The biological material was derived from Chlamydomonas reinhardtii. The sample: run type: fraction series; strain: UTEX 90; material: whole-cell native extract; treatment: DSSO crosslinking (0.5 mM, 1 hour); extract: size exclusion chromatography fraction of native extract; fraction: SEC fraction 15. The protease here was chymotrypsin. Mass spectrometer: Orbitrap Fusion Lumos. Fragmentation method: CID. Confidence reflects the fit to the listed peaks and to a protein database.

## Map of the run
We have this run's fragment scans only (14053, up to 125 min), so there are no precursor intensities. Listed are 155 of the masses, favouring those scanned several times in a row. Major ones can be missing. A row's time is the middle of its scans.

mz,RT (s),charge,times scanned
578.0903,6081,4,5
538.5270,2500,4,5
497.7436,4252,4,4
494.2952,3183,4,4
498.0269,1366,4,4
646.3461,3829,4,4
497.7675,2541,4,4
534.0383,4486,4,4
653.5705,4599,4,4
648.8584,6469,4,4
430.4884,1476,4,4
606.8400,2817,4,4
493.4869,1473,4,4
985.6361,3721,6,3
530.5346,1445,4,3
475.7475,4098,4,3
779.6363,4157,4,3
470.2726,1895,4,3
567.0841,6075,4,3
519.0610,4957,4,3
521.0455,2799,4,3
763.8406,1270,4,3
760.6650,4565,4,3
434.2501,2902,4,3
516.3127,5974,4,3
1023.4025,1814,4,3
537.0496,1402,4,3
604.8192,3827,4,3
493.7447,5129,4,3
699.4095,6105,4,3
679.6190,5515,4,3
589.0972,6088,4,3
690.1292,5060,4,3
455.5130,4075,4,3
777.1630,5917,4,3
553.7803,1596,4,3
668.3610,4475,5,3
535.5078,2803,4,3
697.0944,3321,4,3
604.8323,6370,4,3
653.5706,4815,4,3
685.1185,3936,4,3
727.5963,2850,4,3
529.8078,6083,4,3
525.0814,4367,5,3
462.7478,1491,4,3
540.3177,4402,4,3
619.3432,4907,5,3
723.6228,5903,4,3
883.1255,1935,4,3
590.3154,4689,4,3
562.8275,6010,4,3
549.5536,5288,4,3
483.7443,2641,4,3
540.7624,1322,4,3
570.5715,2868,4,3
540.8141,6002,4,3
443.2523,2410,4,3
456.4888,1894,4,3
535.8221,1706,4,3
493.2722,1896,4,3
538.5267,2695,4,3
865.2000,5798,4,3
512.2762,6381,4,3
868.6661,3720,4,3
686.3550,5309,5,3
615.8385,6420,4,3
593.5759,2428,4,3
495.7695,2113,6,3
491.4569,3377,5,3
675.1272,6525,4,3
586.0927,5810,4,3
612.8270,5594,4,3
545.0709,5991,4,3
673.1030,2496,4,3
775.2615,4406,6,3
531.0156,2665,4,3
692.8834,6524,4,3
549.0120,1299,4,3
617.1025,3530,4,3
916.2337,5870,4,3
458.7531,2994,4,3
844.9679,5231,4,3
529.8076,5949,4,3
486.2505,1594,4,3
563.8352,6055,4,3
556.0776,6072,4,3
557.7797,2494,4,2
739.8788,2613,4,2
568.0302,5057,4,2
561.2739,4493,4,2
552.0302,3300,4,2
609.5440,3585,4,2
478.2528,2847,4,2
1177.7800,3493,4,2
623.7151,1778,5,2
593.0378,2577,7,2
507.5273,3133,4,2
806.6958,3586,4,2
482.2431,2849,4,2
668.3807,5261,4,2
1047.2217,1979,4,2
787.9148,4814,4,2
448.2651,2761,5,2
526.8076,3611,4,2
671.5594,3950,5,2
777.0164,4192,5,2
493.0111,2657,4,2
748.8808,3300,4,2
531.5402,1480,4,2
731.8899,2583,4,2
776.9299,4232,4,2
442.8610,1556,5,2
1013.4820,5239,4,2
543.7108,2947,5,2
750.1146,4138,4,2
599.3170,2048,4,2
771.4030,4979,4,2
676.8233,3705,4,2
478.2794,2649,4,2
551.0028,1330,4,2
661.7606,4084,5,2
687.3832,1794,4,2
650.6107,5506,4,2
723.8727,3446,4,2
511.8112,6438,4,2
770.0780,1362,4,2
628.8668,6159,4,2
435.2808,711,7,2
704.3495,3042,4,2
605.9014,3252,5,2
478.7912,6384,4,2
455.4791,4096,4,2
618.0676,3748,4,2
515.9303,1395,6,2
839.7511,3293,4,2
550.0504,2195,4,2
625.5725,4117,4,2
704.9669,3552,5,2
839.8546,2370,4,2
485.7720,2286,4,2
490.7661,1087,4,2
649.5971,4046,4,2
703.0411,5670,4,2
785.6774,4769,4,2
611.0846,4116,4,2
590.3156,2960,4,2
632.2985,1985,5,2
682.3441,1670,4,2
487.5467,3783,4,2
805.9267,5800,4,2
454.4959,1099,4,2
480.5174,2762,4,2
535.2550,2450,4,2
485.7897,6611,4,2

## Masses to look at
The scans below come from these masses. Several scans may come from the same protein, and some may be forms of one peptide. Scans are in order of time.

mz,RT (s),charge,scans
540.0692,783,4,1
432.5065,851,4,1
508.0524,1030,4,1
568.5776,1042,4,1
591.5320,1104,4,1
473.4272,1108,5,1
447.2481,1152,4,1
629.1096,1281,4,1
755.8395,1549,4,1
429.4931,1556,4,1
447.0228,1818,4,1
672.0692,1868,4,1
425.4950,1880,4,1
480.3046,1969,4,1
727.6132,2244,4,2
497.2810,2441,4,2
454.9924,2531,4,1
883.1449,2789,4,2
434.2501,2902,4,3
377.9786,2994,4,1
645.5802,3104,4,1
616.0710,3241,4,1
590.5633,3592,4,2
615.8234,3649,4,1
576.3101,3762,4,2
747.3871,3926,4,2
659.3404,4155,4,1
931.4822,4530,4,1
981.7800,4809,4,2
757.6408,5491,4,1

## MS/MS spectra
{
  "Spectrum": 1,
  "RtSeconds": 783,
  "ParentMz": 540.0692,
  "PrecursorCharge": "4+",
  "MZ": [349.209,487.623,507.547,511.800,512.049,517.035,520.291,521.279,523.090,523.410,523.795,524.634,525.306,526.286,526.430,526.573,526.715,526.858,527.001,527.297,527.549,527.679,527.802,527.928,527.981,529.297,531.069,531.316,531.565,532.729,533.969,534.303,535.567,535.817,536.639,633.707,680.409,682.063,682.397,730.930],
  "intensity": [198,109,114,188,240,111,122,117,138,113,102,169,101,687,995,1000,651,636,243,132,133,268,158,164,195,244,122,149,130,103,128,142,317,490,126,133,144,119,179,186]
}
What each peak is: y14^2 = 680.409; y15^2 = 730.930; y15^3 = 487.623; b7^2 = 349.209; y6-NH3 = 529.297; b11-NH3^2 = 527.297; prec-H2O^4 = 535.567; b11-NH3^2 iso1 = 527.802; prec-H2O^4 iso1 = 535.817
Proposed peptides:
  [+42.0106]-AGRGKGKTSGKKAVSRSAKAGL (low, 55%)
  something unlisted (low, 45%)

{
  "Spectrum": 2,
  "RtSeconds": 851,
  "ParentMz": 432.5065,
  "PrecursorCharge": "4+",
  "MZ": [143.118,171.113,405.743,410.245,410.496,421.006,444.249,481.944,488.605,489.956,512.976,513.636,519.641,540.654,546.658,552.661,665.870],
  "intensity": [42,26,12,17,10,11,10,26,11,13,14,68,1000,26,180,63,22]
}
What each peak is: y13^2 = 665.870; y13^3 = 444.249; y14^3 = 481.944; y15^3 = 519.641; y16^3 = 552.661; b2 = 171.113; b15^3 = 512.976; b16^3 = 546.658; a2 = 143.118
Proposed peptides:
  AVLLPKKTKGGKGEETA (fairly high, 90%)

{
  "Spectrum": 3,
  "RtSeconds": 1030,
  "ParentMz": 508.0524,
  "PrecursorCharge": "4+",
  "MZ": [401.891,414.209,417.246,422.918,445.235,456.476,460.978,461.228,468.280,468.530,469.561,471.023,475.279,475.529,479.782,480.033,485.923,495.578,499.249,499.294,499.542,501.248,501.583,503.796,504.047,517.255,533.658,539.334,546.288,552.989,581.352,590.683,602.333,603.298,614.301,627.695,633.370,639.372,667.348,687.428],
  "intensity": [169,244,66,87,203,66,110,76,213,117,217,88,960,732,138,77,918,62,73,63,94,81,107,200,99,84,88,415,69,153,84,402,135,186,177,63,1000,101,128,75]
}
What each peak is: y11^2 = 687.428; y13^3 = 539.334; b4 = 414.209; b11^3 = 422.918; b14^3 = 552.989; b15^3 = 590.683; b16^3 = 633.370; prec-NH3^4 = 503.796; prec-NH3^4 iso1 = 504.047
Proposed peptides:
  AARDNKKNRIVPRHIQL (low, 50%)
  something unlisted (low, 50%)

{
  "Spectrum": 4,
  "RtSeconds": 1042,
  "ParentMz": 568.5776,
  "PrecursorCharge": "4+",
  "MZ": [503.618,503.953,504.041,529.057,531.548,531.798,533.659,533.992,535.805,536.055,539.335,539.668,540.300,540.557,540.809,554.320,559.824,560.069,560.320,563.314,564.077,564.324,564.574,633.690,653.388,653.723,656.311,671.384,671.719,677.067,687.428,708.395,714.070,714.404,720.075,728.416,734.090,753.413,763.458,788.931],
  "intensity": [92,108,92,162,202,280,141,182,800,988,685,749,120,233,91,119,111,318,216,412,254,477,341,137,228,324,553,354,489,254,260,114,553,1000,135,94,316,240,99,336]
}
What each peak is: y6 = 763.458; y11^2 = 687.428; y13^3 = 539.335; y16^3 = 653.388; y17^3 = 677.067; y19^3 = 734.090; b7 = 656.311; b14^3 = 503.618; b17^3 = 633.690; b18^3 = 671.384; b19^3 = 714.070; prec-H2O^4 = 564.077; prec-NH3^4 = 564.324; b14^3 iso1 = 503.953; y13^3 iso1 = 539.668; prec-NH3^4 iso1 = 564.574; y16^3 iso1 = 653.723; b18^3 iso1 = 671.719; b19^3 iso1 = 714.404
Proposed peptides:
  AGNAARDNKKNRIVPRHIQL (fairly high, 90%)

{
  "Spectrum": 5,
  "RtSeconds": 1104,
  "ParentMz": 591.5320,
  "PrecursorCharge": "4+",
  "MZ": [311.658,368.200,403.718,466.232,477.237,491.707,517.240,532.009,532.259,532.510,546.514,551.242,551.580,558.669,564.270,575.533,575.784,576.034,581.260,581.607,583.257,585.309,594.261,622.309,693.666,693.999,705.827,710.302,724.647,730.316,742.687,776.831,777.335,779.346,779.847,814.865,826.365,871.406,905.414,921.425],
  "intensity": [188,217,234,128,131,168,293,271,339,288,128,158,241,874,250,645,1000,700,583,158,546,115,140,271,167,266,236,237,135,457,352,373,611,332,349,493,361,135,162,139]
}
What each peak is: y9^2 = 564.270; y12^2 = 705.827; y13^2 = 779.346; y14^2 = 814.865; y15^2 = 871.406; y18^3 = 693.666; y19^3 = 742.687; b5 = 622.309; b5^2 = 311.658; b6^2 = 368.200; b7^2 = 403.718; b8^2 = 477.237; prec-CH4SO^4 = 575.533; prec-CH4SO^4 iso1 = 575.784; prec-CH4SO^4 iso2 = 576.034; y18^3 iso1 = 693.999; y13^2 iso1 = 779.847
Proposed peptides:
  HFVTHLAM[+15.9949]GPESC[+57.0215]KKC[+57.0215]PKGY (fairly high, 90%)

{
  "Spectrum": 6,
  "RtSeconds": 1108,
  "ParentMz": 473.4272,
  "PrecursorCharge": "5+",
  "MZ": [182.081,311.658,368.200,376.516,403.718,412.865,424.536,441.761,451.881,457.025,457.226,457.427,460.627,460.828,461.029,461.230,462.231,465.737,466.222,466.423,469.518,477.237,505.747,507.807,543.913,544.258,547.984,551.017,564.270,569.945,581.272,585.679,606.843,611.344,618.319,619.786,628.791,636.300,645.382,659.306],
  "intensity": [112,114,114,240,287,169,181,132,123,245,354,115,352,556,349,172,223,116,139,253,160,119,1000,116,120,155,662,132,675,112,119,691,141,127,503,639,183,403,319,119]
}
The same neutral mass as scan 5, in a different charge state and at about the same time. Shared peaks include scan 5's b5^2, b6^2, b7^2, b8^2 and y9^2.
What each peak is: y1 = 182.081; y9^2 = 564.270; y9^3 = 376.516; y10^2 = 628.791; y11^3 = 451.881; y15^3 = 581.272; b5^2 = 311.658; b6^2 = 368.200; b7^2 = 403.718; b8^2 = 477.237; b9^2 = 505.747; b11^3 = 412.865; y10-H2O^2 = 619.786; prec-CH4SO^5 = 460.627; prec-CH4SO^5 iso1 = 460.828; prec-CH4SO^5 iso2 = 461.029; prec-CH4SO^5 iso3 = 461.230
Proposed peptides:
  HFVTHLAM[+15.9949]GPESC[+57.0215]KKC[+57.0215]PKGY (fairly high, 90%)

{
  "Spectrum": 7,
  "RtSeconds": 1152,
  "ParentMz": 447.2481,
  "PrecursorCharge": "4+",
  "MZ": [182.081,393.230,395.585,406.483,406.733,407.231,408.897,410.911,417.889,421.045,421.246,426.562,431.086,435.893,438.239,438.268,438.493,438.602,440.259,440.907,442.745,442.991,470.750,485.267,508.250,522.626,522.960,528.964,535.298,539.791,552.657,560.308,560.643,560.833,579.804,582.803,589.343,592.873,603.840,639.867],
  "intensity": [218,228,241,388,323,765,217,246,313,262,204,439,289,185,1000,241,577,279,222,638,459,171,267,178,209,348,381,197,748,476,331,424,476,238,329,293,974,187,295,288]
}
What each peak is: y1 = 182.081; y9^2 = 560.833; y10^2 = 589.343; y10^3 = 393.230; y11^2 = 639.867; b4 = 508.250; prec-H2O^4 = 442.745; prec-NH3^4 = 442.991
Proposed peptides:
  RYTSTGSKNARLRLY (fairly high, 90%)

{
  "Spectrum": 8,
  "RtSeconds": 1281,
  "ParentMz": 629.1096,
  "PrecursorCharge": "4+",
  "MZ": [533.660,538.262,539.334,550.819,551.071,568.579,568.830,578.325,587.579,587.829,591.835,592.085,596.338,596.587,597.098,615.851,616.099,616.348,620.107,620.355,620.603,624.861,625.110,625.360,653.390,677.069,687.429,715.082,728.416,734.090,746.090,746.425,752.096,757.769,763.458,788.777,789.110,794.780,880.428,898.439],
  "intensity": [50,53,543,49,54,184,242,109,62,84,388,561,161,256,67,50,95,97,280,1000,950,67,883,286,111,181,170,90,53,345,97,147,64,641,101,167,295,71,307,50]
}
Against scan 4, the neutral mass is about 242.13 Da heavier. The peaks in common include scan 4's y6, y11^2, y13^3, y16^3, y17^3 and y19^3. Shifted by that mass, divided by the ion's charge: scan 4's b7 to 898.439 (b9 here), b18^3 to 752.096 (b20^3 here), b19^3 to 794.780 (b21^3 here).
What each peak is: y6 = 763.458; y11^2 = 687.429; y13^3 = 539.334; y16^3 = 653.390; y17^3 = 677.069; y18^3 = 715.082; y19^3 = 734.090; y19^4 = 550.819; y20^3 = 757.769; y20^4 = 568.579; b9 = 898.439; b20^3 = 752.096; b21^3 = 794.780; y6-NH3 = 746.425; b6-H2O = 538.262; b9-H2O = 880.428; y19^4 iso1 = 551.071; y20^4 iso1 = 568.830
Proposed peptides:
  ELAGNAARDNKKNRIVPRHIQL (fairly high, 90%)

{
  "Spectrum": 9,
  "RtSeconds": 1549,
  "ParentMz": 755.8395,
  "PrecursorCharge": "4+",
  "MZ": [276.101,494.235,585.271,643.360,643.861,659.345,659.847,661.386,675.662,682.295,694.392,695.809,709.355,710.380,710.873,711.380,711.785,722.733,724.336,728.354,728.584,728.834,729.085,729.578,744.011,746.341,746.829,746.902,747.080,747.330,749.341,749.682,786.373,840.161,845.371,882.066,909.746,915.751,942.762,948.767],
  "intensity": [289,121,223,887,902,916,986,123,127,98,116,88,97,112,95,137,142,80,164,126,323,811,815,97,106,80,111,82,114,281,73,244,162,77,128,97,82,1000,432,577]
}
What each peak is: no ion series assigned
Proposed peptides: unidentified

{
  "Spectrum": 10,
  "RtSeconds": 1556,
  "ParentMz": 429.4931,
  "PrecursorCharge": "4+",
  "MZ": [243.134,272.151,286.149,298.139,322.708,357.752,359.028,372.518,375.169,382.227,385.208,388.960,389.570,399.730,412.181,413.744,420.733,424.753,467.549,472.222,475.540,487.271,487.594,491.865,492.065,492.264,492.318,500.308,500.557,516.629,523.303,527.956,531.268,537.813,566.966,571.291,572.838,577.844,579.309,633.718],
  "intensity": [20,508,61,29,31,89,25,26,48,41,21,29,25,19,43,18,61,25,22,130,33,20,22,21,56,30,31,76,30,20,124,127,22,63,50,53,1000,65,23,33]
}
What each peak is: y6^2 = 357.752; y9^2 = 523.303; y10^2 = 572.838; y10^3 = 382.227; b3 = 375.169; b4 = 472.222; b5 = 571.291
Proposed peptides:
  IM[+15.9949]NPVVESDKKRAVL (fairly high, 90%)

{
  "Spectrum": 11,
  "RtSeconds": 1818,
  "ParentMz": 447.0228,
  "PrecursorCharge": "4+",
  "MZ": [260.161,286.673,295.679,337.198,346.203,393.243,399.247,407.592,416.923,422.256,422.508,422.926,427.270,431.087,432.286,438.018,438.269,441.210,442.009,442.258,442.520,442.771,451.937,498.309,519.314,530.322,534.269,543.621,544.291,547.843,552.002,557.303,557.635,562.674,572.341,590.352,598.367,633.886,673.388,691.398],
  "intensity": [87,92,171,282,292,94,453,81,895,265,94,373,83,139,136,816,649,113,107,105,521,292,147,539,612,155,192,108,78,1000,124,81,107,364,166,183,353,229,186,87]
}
What each peak is: y4 = 432.286; y5 = 519.314; y5^2 = 260.161; y6 = 590.352; y6^2 = 295.679; y7 = 691.398; y7^2 = 346.203; b7^2 = 427.270; b9^2 = 498.309; b10^2 = 547.843; b11^2 = 598.367; b11^3 = 399.247; b12^2 = 633.886; b12^3 = 422.926; b13^3 = 451.937; b16^3 = 552.002; y6-H2O = 572.341; y6-H2O^2 = 286.673; y7-H2O = 673.388; y7-H2O^2 = 337.198; prec-H2O^4 = 442.520; prec-NH3^4 = 442.771
Proposed peptides:
  RIVITRNAAVTASAKTL (fairly high, 90%)

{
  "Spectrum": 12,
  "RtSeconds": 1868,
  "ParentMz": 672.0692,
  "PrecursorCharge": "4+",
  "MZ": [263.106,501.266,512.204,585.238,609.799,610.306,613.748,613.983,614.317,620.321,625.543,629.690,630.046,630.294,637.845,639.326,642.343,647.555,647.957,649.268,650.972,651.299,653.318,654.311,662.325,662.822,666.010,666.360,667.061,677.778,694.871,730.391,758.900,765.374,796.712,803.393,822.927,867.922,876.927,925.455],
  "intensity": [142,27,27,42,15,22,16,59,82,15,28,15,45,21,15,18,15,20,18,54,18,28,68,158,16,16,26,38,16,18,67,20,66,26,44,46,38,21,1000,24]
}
What each peak is: y11^2 = 637.845; y12^2 = 666.360; y13^2 = 694.871; y14^2 = 730.391; y15^2 = 758.900; y16^2 = 822.927; b11^2 = 585.238; b12^2 = 613.748; b13^2 = 649.268; b14^2 = 677.778; b10-H2O^2 = 512.204
Proposed peptides:
  DHEEVGSESAQGAGGPVM[+15.9949]RDTITRVA (low, 60%)
  something unlisted (low, 40%)

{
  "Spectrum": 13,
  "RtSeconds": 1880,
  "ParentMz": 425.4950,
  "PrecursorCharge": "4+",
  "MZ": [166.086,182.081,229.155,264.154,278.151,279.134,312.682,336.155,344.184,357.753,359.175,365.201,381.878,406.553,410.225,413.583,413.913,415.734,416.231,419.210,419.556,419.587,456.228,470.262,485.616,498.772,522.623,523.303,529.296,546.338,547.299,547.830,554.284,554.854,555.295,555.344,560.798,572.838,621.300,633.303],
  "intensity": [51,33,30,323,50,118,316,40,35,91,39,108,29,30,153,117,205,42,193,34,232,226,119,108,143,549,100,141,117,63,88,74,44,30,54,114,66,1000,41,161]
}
Against scan 10, this peptide measures about 15.99 Da lighter. Shared peaks include scan 10's y6^2, y9^2 and y10^2. Moved by the same mass: scan 10's b3 to 359.175, b4 to 456.228, b5 to 555.295.
What each peak is: y6^2 = 357.753; y9^2 = 523.303; y10^2 = 572.838; y13^3 = 485.616; y14^3 = 529.296; b3 = 359.175; b4 = 456.228; b5 = 555.295
Proposed peptides:
  IMNPVVESDKKRAVL (high, 99%)

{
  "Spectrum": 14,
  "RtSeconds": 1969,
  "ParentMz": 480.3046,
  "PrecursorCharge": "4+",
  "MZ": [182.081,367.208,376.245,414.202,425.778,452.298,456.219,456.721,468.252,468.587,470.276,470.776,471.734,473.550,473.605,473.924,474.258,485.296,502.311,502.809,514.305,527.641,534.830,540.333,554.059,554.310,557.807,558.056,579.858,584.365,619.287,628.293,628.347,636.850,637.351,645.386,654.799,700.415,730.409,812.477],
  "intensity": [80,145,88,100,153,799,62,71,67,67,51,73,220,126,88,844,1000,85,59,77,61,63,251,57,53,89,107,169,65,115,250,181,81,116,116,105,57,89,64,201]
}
What each peak is: y9^2 = 485.296; y10^2 = 534.830; y11^2 = 584.365; b7^2 = 376.245; b8^2 = 425.778
Proposed peptides:
  KKAVPNIVVGTPGRIKQL (low, 60%)
  something unlisted (low, 40%)

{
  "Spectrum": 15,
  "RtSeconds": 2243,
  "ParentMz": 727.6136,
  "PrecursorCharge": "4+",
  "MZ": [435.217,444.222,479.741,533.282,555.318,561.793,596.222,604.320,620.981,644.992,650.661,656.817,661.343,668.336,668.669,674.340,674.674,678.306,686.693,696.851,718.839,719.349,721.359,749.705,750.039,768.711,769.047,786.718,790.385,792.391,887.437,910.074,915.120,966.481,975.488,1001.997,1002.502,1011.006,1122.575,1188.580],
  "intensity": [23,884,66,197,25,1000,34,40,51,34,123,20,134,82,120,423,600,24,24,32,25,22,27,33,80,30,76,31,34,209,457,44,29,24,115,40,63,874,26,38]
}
What each peak is: y4 = 533.282; y5 = 604.320; y6 = 661.343; y7 = 790.385; y8 = 887.437; y8^2 = 444.222; y9^2 = 479.741; b21^2 = 975.488; b21^3 = 650.661; b22^2 = 1011.006; b22^3 = 674.340; b24^3 = 749.705; b25^3 = 768.711; b26^3 = 792.391; y8-H2O^2 = 435.217; b14-H2O^2 = 696.851; b21-H2O^2 = 966.481; b22-H2O^2 = 1001.997; b22-NH3^2 = 1002.502; b22^3 iso1 = 674.674; b24^3 iso1 = 750.039; b25^3 iso1 = 769.047
Proposed peptides:
  EVEAGPDGRSKAVNVTGPGGAAPEGAPRNF (low, 60%)
  something unlisted (low, 40%)

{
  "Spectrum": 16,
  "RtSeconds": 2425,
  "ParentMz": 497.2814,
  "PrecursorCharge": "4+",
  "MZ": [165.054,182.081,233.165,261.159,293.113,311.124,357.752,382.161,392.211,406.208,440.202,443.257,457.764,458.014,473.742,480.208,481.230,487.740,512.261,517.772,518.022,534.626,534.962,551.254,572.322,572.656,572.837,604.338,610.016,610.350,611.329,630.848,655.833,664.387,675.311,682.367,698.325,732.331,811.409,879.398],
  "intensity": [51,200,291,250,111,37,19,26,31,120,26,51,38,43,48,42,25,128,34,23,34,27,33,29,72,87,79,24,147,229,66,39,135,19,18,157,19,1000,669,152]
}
What each peak is: y6^2 = 357.752; y10^2 = 572.837; y14^3 = 534.626; y15^3 = 572.322; y16^3 = 610.016; y16^4 = 457.764; y16^4 iso1 = 458.014; y14^3 iso1 = 534.962; y15^3 iso1 = 572.656; y16^3 iso1 = 610.350
Proposed peptides:
  SALIM[+15.9949]NPVVESDKKRAVL (fairly high, 90%)

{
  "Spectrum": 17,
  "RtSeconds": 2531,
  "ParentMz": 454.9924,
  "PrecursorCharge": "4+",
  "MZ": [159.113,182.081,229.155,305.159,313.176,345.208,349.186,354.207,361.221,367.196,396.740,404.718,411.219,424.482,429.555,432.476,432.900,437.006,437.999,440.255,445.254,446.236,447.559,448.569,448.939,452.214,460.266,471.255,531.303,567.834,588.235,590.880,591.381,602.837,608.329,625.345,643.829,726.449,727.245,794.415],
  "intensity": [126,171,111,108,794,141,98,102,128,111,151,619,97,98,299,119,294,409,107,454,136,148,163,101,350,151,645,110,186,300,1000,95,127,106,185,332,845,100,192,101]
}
What each peak is: y3 = 460.266; y4 = 531.303; y11^2 = 608.329; b5 = 471.255; b13^2 = 643.829; b13^3 = 429.555
Proposed peptides:
  KAGDVMNIKSGNAAVRW (fairly high, 90%)

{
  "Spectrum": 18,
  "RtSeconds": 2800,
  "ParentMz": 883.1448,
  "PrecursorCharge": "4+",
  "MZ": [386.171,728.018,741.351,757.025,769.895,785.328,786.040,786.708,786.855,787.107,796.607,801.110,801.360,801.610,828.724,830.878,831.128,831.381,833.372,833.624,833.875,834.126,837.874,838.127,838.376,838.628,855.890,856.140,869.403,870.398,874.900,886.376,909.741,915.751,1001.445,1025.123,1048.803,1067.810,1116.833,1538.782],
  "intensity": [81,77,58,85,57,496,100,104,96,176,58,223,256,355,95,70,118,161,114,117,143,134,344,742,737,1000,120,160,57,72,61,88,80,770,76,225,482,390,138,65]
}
What each peak is: y3 = 386.171; y7 = 785.328; y8 = 886.376; b16^2 = 869.403; b21^3 = 728.018; b22^3 = 757.025; b23^3 = 786.040; b24^3 = 828.724; b26^3 = 915.751; b28^3 = 1001.445; b29^3 = 1025.123; b30^3 = 1048.803; b31^3 = 1067.810; b32^3 = 1116.833
Proposed peptides:
  SRYGGELC[+57.0215]TKC[+57.0215]PAGTVASKTGSSQC[+57.0215]TPC[+57.0215]AAGFY (fairly high, 90%)

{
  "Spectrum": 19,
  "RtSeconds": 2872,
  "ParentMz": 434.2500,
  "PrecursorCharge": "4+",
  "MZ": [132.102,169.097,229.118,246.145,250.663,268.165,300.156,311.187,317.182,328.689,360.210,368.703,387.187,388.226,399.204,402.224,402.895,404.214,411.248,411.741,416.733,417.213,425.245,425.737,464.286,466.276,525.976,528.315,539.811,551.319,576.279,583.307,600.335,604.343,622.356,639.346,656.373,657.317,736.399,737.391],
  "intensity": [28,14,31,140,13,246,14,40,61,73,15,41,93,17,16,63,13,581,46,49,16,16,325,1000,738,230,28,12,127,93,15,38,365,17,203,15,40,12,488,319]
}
What each peak is: y8^2 = 466.276; y8^3 = 311.187; y9^2 = 539.811; y9^3 = 360.210; y10^3 = 402.895; y14^3 = 525.976; b6 = 528.315; b7 = 656.373; b7^2 = 328.689; b8^2 = 402.224; b7-NH3 = 639.346
Proposed peptides:
  SAKAGLQFPVGRIARY (fairly high, 85%)
  something unlisted (very low, 15%)

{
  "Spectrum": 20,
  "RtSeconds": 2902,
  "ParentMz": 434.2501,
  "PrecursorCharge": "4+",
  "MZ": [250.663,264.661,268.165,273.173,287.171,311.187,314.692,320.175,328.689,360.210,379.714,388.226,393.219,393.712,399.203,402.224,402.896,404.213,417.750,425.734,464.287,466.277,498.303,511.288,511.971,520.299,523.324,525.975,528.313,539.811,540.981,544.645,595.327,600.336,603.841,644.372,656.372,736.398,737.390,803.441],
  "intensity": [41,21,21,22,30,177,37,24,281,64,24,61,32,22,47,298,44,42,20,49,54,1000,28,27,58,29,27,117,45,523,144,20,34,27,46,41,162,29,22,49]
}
The same precursor as scan 19. Shared peaks include scan 19's b7^2, b8^2, y8^2, y8^3, y9^2, y9^3, y10^3 and y14^3.
What each peak is: y7^2 = 417.750; y8^2 = 466.277; y8^3 = 311.187; y9^2 = 539.811; y9^3 = 360.210; y10^2 = 603.841; y10^3 = 402.896; y14^3 = 525.975; b3 = 287.171; b6 = 528.313; b6^2 = 264.661; b7 = 656.372; b7^2 = 328.689; b8 = 803.441; b8^2 = 402.224; y10-NH3^2 = 595.327; b6-NH3 = 511.288; b7-NH3^2 = 320.175; b8-H2O^2 = 393.219; b8-NH3^2 = 393.712
Proposed peptides:
  SAKAGLQFPVGRIARY (fairly high, 90%)

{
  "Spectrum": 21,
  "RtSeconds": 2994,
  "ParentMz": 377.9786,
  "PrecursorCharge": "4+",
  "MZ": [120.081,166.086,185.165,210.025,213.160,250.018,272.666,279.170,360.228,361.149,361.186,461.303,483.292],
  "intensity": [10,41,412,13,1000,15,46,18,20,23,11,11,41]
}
What each peak is: y1 = 166.086; y4^2 = 272.666; b8^2 = 483.292; b9^3 = 360.228; Imm-F = 120.081
Proposed peptides:
  RKLPLLEDIHKF (fairly high, 90%)

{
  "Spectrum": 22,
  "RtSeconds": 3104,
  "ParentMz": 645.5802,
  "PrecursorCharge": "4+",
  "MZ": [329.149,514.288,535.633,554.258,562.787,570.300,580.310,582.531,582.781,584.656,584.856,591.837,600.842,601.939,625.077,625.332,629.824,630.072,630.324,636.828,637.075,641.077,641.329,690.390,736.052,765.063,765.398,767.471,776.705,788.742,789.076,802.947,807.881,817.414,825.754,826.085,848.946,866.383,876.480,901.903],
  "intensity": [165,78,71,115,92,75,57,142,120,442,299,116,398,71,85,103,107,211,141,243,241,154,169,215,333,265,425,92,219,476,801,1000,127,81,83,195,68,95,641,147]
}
What each peak is: y15^2 = 817.414; y20^3 = 736.052; y21^3 = 765.063; y22^3 = 788.742; prec-H2O^4 = 641.077; prec-NH3^4 = 641.329; y21^3 iso1 = 765.398; y22^3 iso1 = 789.076
Proposed peptides:
  NTASPIYKAGDVM[+15.9949]NIKSGNAAVRW (low, 60%)
  something unlisted (low, 40%)

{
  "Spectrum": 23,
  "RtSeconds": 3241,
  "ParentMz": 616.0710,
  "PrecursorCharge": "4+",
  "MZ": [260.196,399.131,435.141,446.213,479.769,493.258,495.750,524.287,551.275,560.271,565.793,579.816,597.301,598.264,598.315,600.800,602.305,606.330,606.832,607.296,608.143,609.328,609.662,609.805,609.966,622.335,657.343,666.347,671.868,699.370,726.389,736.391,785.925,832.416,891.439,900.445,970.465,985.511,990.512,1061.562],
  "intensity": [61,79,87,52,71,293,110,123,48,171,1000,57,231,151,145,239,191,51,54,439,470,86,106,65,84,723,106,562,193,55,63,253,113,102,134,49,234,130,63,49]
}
What each peak is: y9^2 = 479.769; y11^2 = 565.793; y12^2 = 622.335; y13^2 = 671.868; y14^2 = 736.391; y15^2 = 785.925; y15^3 = 524.287; b8^2 = 446.213; b9^2 = 495.750; b10^2 = 560.271; b11^2 = 609.805; b12^2 = 666.347; b11-H2O^2 = 600.800; b12-H2O^2 = 657.343
Proposed peptides:
  TKATC[+57.0215]DTIVEVLN[+0.9840]GGDATKPRTL (fairly high, 85%)
  something unlisted (very low, 15%)

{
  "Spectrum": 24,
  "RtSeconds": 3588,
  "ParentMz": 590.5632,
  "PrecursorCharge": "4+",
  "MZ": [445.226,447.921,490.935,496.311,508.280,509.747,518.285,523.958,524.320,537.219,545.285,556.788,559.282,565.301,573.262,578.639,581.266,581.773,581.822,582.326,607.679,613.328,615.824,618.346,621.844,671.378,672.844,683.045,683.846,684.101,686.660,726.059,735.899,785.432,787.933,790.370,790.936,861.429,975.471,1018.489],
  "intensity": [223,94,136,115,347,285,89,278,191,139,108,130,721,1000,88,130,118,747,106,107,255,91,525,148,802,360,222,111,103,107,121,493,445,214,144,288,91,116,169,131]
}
What each peak is: y10^2 = 508.280; y11^2 = 565.301; y12^2 = 621.844; y13^2 = 671.378; y13^3 = 447.921; y14^2 = 735.899; y14^3 = 490.935; y15^2 = 785.432; y15^3 = 523.958; b7 = 790.370; b8^2 = 445.226; b9 = 1018.489; b9^2 = 509.747; b10^2 = 559.282; b11^2 = 615.824; b12^2 = 672.844; y11-NH3^2 = 556.788; y12-NH3^2 = 613.328
Proposed peptides:
  KATC[+57.0215]DTIVEVLNGGDATKPRTL (fairly high, 90%)

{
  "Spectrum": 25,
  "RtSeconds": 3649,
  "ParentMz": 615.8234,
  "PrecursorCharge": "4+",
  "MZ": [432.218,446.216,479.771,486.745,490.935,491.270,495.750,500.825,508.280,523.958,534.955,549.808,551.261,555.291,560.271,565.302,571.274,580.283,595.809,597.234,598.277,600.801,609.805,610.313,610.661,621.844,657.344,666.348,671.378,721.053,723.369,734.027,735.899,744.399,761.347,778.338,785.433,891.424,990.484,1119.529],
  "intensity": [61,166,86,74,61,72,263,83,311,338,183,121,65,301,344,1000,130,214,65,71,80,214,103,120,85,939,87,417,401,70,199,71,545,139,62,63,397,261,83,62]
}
Relative to scan 23, the neutral mass is about 0.99 Da lighter. Shared peaks include that scan's b8^2, b9^2, b10^2, b11^2, b12^2 and y9^2. Moved by the same mass, divided by the ion's charge: that scan's y11^2 to 565.302, y12^2 to 621.844, y13^2 to 671.378, y14^2 to 735.899, y15^2 to 785.433.
What each peak is: y9^2 = 479.771; y10^2 = 508.280; y11^2 = 565.302; y12^2 = 621.844; y13^2 = 671.378; y14^2 = 735.899; y14^3 = 490.935; y15^2 = 785.433; y15^3 = 523.958; b7 = 778.338; b8 = 891.424; b8^2 = 446.216; b9 = 990.484; b9^2 = 495.750; b10 = 1119.529; b10^2 = 560.271; b11^2 = 609.805; b12^2 = 666.348; b13^2 = 723.369; b9-H2O^2 = 486.745; b10-H2O^2 = 551.261; b11-H2O^2 = 600.801; b12-H2O^2 = 657.344; y14^3 iso1 = 491.270
Proposed peptides:
  TKATC[+57.0215]DTIVEVLNGGDATKPRTL (fairly high, 90%)

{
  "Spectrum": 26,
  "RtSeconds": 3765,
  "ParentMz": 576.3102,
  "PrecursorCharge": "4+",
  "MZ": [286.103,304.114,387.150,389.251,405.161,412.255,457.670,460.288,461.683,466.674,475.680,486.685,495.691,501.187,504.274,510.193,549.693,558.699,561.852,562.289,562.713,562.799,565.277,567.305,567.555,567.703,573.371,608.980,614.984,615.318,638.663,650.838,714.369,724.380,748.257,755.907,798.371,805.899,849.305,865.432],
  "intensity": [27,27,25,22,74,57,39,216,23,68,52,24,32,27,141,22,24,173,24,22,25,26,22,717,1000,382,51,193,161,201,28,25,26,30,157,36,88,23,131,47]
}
What each peak is: y3 = 389.251; y4 = 460.288; y5 = 573.371; b11^2 = 650.838; b16^2 = 865.432; b17^3 = 614.984; b18^3 = 638.663; b20^3 = 724.380; b15-H2O^2 = 805.899; b17^3 iso1 = 615.318
Proposed peptides:
  KDNC[+57.0215]DSVIRVIPSGSTIARTL (medium, 75%)
  something unlisted (very low, 25%)

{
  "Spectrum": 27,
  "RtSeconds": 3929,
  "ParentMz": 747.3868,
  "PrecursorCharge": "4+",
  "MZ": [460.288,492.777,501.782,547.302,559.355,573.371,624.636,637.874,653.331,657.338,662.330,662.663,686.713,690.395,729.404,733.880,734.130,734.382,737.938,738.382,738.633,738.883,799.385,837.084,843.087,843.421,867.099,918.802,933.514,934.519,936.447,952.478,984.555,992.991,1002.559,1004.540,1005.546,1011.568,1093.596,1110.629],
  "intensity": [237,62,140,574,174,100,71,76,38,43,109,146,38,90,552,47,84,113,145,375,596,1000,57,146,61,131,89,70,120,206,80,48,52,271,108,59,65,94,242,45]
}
What each peak is: y4 = 460.288; y5 = 573.371; y10 = 1002.559; y10^2 = 501.782; b18^2 = 936.447; b18^3 = 624.636; b19^2 = 992.991; b19^3 = 662.330; b25^3 = 843.087; b27^3 = 918.802; b28^3 = 952.478; y10-H2O = 984.555; y10-H2O^2 = 492.777; b19^3 iso1 = 662.663; b25^3 iso1 = 843.421
Proposed peptides:
  AADGATPTKDNC[+57.0215]DSVIRVIPSGSTIARTL (low, 60%)
  something unlisted (low, 40%)

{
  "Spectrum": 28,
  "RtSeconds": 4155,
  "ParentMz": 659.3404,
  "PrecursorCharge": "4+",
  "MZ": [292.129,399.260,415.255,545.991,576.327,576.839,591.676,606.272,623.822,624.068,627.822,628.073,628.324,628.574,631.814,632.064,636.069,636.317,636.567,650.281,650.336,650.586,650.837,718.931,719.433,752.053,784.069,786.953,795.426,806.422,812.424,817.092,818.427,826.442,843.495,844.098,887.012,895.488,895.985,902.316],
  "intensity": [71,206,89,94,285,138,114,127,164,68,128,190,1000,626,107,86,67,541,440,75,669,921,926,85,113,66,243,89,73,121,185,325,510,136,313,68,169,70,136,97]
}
What each peak is: y14^2 = 795.426; y20^3 = 784.069; y21^3 = 817.092; b14^2 = 806.422; b22^3 = 818.427
Proposed peptides:
  NAVQDRFDVDIKPLPEKIDASTY (low, 60%)
  something unlisted (low, 40%)

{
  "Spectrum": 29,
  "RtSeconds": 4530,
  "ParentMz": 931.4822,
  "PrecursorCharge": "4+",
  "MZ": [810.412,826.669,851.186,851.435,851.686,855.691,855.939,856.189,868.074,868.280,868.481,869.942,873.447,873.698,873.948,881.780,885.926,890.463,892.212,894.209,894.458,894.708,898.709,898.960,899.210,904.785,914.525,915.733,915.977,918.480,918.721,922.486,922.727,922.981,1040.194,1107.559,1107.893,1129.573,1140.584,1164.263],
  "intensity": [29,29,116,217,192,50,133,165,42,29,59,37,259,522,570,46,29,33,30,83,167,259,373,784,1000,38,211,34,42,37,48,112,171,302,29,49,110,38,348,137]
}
What each peak is: b24^2 = 1129.573; b28^3 = 881.780; b32^3 = 1040.194; b34^3 = 1107.559; b35^3 = 1140.584; b36^3 = 1164.263; b8-H2O = 810.412; b34^3 iso1 = 1107.893
Proposed peptides:
  ATGDRIDVGFGNSANLRGAATAAAVANTSPKYTTVATL (low, 60%)
  something unlisted (low, 40%)

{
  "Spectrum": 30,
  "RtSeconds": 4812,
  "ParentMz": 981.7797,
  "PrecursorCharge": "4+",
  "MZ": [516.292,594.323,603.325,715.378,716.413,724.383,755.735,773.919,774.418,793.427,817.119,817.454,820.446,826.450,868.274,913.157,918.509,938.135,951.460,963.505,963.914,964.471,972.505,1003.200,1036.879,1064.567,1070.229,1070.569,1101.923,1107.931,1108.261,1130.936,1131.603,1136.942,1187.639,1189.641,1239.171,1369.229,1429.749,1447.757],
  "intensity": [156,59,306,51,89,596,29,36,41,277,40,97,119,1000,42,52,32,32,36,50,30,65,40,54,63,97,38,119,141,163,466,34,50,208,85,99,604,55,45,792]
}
What each peak is: y4 = 516.292; y5 = 603.325; y6 = 716.413; y7 = 817.454; y8 = 918.509; y11 = 1187.639; y11^2 = 594.323; y13 = 1447.757; y13^2 = 724.383; y14^2 = 773.919; b24^3 = 755.735; b25^2 = 1189.641; b25^3 = 793.427; b26^2 = 1239.171; b26^3 = 826.450; b28^2 = 1369.229; b28^3 = 913.157; b33^3 = 1070.229; b34^3 = 1107.931; b35^3 = 1136.942; y9-NH3 = 972.505; y13-H2O = 1429.749; y13-H2O^2 = 715.378; y21-NH3^2 = 1064.567; y14^2 iso1 = 774.418; b33^3 iso1 = 1070.569; b34^3 iso1 = 1108.261
Proposed peptides:
  VPGDAINVVKDQTSAKVGGVGGTNLVPYPTATTISPRPF (low, 60%)
  something unlisted (low, 40%)

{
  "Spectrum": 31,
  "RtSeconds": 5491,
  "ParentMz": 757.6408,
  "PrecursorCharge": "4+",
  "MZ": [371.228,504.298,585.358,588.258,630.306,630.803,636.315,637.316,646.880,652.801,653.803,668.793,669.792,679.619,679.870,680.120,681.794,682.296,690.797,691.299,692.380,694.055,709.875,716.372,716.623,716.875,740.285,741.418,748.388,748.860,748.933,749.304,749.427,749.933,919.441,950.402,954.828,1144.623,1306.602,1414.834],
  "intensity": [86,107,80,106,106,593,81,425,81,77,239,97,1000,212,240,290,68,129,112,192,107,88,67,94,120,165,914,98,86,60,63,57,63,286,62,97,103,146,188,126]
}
What each peak is: y8 = 950.402; b13^2 = 646.880; b10-H2O^2 = 504.298
Proposed peptides:
  TGPKSLQVTLPVAASVPSSGLSPADC[+57.0215]NNIF (low, 60%)
  something unlisted (low, 40%)

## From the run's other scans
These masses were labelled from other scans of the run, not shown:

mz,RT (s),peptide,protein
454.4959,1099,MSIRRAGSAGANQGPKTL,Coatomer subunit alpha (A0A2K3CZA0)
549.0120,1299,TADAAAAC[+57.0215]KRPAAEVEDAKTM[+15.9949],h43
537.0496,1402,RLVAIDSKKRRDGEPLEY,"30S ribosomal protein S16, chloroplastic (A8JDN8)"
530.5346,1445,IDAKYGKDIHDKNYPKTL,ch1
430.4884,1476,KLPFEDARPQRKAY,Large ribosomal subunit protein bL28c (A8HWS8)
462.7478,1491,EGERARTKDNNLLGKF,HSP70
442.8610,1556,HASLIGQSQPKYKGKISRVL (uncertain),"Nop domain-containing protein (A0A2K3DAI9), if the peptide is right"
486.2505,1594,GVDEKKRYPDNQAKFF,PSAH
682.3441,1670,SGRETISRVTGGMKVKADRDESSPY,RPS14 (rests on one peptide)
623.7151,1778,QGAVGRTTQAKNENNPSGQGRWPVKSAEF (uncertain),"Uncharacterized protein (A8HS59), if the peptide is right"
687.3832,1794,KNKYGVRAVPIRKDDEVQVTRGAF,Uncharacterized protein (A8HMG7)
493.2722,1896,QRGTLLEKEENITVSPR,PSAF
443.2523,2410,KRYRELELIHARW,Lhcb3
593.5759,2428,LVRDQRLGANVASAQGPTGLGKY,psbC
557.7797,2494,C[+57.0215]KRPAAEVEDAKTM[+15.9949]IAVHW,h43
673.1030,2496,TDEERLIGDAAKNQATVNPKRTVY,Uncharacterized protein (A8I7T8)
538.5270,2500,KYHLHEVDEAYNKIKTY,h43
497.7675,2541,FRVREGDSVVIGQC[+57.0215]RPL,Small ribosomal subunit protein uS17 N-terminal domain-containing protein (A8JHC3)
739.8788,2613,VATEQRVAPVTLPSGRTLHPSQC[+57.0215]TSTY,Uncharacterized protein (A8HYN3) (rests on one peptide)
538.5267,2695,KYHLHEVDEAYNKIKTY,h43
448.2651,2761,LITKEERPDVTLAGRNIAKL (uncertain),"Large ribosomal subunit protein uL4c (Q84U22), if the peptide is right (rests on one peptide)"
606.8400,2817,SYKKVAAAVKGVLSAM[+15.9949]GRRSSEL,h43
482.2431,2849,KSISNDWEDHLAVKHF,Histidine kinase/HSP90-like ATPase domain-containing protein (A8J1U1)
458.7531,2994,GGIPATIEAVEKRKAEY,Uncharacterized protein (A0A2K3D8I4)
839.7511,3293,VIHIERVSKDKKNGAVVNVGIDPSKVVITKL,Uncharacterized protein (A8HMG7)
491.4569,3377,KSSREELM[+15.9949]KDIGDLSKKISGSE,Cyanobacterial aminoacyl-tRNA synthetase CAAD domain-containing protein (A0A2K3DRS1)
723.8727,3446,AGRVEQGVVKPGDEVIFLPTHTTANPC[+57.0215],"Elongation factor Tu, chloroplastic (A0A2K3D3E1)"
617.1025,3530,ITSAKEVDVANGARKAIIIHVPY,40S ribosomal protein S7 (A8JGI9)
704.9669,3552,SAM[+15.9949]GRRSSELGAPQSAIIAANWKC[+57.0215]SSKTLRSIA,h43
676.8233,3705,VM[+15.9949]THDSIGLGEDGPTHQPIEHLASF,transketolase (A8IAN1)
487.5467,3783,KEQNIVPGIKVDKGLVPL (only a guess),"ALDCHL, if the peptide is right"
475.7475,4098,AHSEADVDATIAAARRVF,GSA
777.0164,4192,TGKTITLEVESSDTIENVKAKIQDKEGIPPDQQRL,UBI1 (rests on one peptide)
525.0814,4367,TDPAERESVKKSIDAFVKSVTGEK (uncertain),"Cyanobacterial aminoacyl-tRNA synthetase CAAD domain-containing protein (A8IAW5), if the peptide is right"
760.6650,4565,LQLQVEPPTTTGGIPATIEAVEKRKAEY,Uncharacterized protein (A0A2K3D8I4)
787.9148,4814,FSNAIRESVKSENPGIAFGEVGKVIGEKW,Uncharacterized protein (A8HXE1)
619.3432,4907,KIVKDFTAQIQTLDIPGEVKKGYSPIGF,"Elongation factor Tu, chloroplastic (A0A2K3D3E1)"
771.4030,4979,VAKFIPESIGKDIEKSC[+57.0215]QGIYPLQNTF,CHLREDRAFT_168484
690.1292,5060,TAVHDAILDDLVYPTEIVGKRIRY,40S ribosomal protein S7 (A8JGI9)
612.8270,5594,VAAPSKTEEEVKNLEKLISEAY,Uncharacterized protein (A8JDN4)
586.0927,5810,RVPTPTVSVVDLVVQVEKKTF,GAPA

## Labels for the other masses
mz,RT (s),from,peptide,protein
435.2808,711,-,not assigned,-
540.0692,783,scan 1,[+42.0106]-AGRGKGKTSGKKAVSRSAKAGL (uncertain),"H2A-II, if the peptide is right"
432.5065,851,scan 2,AVLLPKKTKGGKGEETA,H2A-II
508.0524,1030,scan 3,AARDNKKNRIVPRHIQL (uncertain),"H2A-II, if the peptide is right"
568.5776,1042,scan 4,AGNAARDNKKNRIVPRHIQL,H2A-II
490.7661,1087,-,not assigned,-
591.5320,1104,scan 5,HFVTHLAM[+15.9949]GPESC[+57.0215]KKC[+57.0215]PKGY,Mastigoneme-like protein (Q8LRM7)
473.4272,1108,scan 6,HFVTHLAM[+15.9949]GPESC[+57.0215]KKC[+57.0215]PKGY,Mastigoneme-like protein (Q8LRM7)
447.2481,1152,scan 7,RYTSTGSKNARLRLY,Mastigoneme-like protein (Q8LRM7)
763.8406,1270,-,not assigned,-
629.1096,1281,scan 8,ELAGNAARDNKKNRIVPRHIQL,H2A-II
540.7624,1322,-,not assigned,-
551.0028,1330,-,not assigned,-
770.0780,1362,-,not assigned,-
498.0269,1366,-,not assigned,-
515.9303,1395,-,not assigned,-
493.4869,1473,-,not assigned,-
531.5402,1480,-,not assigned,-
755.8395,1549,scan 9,not assigned,-
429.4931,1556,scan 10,IM[+15.9949]NPVVESDKKRAVL,ATPD
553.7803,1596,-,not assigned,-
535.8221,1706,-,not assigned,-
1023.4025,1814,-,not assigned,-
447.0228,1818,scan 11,RIVITRNAAVTASAKTL,Mastigoneme-like protein (Q8LRM7)
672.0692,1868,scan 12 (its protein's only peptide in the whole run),DHEEVGSESAQGAGGPVM[+15.9949]RDTITRVA (uncertain),"Probable M18 family aminopeptidase 2 (A0A2K3DA52), if the peptide is right (rests on one peptide)"
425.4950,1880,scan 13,IMNPVVESDKKRAVL,ATPD
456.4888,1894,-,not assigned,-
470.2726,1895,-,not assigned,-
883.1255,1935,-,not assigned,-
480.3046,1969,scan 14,KKAVPNIVVGTPGRIKQL (uncertain),"RNA helicase (A8JIJ1), if the peptide is right"
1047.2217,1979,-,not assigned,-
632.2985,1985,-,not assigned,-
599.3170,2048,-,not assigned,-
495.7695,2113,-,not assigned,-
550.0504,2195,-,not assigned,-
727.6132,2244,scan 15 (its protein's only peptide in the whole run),EVEAGPDGRSKAVNVTGPGGAAPEGAPRNF (uncertain),"Nab1, if the peptide is right (rests on one peptide)"
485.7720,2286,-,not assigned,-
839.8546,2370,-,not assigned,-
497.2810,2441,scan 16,SALIM[+15.9949]NPVVESDKKRAVL,ATPD
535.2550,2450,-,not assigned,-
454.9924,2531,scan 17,KAGDVMNIKSGNAAVRW,Uncharacterized protein (A0A2K3DCH9)
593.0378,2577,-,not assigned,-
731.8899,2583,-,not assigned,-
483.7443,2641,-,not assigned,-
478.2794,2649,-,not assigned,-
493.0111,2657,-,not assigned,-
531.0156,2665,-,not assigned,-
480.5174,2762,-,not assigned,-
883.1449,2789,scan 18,SRYGGELC[+57.0215]TKC[+57.0215]PAGTVASKTGSSQC[+57.0215]TPC[+57.0215]AAGFY,Mastigoneme-like protein (Q8LRM7)
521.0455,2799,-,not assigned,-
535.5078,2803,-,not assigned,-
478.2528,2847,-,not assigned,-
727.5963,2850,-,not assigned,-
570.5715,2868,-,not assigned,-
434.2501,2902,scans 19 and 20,SAKAGLQFPVGRIARY,H2A-II
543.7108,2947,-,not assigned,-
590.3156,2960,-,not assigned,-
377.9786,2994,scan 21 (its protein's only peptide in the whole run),RKLPLLEDIHKF,SAM-dependent MTase RsmB/NOP-type domain-containing protein (A0A2K3DXQ0) (rests on one peptide)
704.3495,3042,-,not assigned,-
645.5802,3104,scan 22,NTASPIYKAGDVM[+15.9949]NIKSGNAAVRW (uncertain),"Uncharacterized protein (A0A2K3DCH9), if the peptide is right"
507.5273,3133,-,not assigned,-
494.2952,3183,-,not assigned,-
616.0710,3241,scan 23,TKATC[+57.0215]DTIVEVLN[+0.9840]GGDATKPRTL,Uncharacterized protein (A0A2K3DCH9)
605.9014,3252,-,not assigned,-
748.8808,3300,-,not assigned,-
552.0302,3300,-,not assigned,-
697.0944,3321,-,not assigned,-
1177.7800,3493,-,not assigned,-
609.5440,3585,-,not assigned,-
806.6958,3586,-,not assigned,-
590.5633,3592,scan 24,KATC[+57.0215]DTIVEVLNGGDATKPRTL,Uncharacterized protein (A0A2K3DCH9)
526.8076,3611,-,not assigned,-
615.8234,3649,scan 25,TKATC[+57.0215]DTIVEVLNGGDATKPRTL,Uncharacterized protein (A0A2K3DCH9)
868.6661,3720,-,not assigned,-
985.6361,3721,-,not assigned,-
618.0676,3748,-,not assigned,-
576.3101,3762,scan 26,KDNC[+57.0215]DSVIRVIPSGSTIARTL (uncertain),"Uncharacterized protein (A0A2K3DCH9), if the peptide is right"
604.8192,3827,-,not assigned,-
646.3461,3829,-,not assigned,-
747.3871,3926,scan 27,AADGATPTKDNC[+57.0215]DSVIRVIPSGSTIARTL (uncertain),"Uncharacterized protein (A0A2K3DCH9), if the peptide is right"
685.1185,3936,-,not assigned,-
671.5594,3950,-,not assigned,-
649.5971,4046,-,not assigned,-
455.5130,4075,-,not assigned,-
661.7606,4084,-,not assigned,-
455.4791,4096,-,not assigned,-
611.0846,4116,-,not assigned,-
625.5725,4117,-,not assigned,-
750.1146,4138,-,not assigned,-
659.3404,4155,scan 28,NAVQDRFDVDIKPLPEKIDASTY (uncertain),"RNA helicase (A8JIJ1), if the peptide is right"
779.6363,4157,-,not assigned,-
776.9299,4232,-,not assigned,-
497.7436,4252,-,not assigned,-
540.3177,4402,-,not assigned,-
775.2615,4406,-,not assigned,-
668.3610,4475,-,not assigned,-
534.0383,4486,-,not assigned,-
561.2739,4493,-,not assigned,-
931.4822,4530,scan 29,ATGDRIDVGFGNSANLRGAATAAAVANTSPKYTTVATL (uncertain),"Uncharacterized protein (A0A2K3DCH9), if the peptide is right"
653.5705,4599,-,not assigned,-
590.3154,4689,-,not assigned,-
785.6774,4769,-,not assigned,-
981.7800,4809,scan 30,VPGDAINVVKDQTSAKVGGVGGTNLVPYPTATTISPRPF (uncertain),"Uncharacterized protein (A0A2K3DCH9), if the peptide is right"
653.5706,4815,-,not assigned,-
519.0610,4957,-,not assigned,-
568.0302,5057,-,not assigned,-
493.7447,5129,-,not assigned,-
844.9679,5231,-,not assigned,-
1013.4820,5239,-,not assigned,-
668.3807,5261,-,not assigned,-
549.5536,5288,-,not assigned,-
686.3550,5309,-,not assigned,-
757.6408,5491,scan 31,TGPKSLQVTLPVAASVPSSGLSPADC[+57.0215]NNIF (uncertain),"Uncharacterized protein (A0A2K3DCH9), if the peptide is right"
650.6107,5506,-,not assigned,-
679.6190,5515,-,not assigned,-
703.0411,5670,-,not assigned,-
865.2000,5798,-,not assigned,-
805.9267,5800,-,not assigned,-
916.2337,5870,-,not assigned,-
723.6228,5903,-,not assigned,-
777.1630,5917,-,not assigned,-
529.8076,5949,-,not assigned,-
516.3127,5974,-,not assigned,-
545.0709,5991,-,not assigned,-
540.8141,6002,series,"probably a PEG-type polymer or detergent, in a series with steps of C2H4O",-
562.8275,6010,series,"probably a PEG-type polymer or detergent, in a series with steps of C2H4O",-
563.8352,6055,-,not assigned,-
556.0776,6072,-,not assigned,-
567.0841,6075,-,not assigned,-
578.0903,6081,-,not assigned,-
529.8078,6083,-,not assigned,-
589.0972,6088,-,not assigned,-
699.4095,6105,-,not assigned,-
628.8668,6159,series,"probably a PEG-type polymer or detergent, in a series with steps of C2H4O",-
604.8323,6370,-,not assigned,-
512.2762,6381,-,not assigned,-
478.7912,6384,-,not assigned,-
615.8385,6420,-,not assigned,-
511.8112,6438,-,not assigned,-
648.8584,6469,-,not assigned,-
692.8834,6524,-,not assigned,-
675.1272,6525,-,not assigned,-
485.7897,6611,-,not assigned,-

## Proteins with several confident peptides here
- Scans 2, 4, 8, 19 and 20: 4 peptides of Histone H2A (H2A-II, P50567). These scans cover residues 18-33, 64-85 and 113-129 of its 129 residues. Scans 1 and 3 may belong here too.
- Scans 5, 6, 7, 11 and 18: 4 peptides of Mastigoneme-like protein (Q8LRM7). These scans cover residues 350-364, 772-788, 1279-1298 and 1733-1765 of its 1997 residues.
- Scans 10, 13 and 16: 2 peptides of ATP synthase delta chain, chloroplastic (ATPD, Q42687). These scans cover residues 77-94 of its 219 residues.
- Scans 17, 23, 24 and 25: 3 peptides of Uncharacterized protein (CHLRE_09g392867v5, A0A2K3DCH9). These scans cover residues 1393-1415 and 3619-3635 of its 4389 residues. Scans 22, 26, 27, 29, 30 and 31 may belong here too.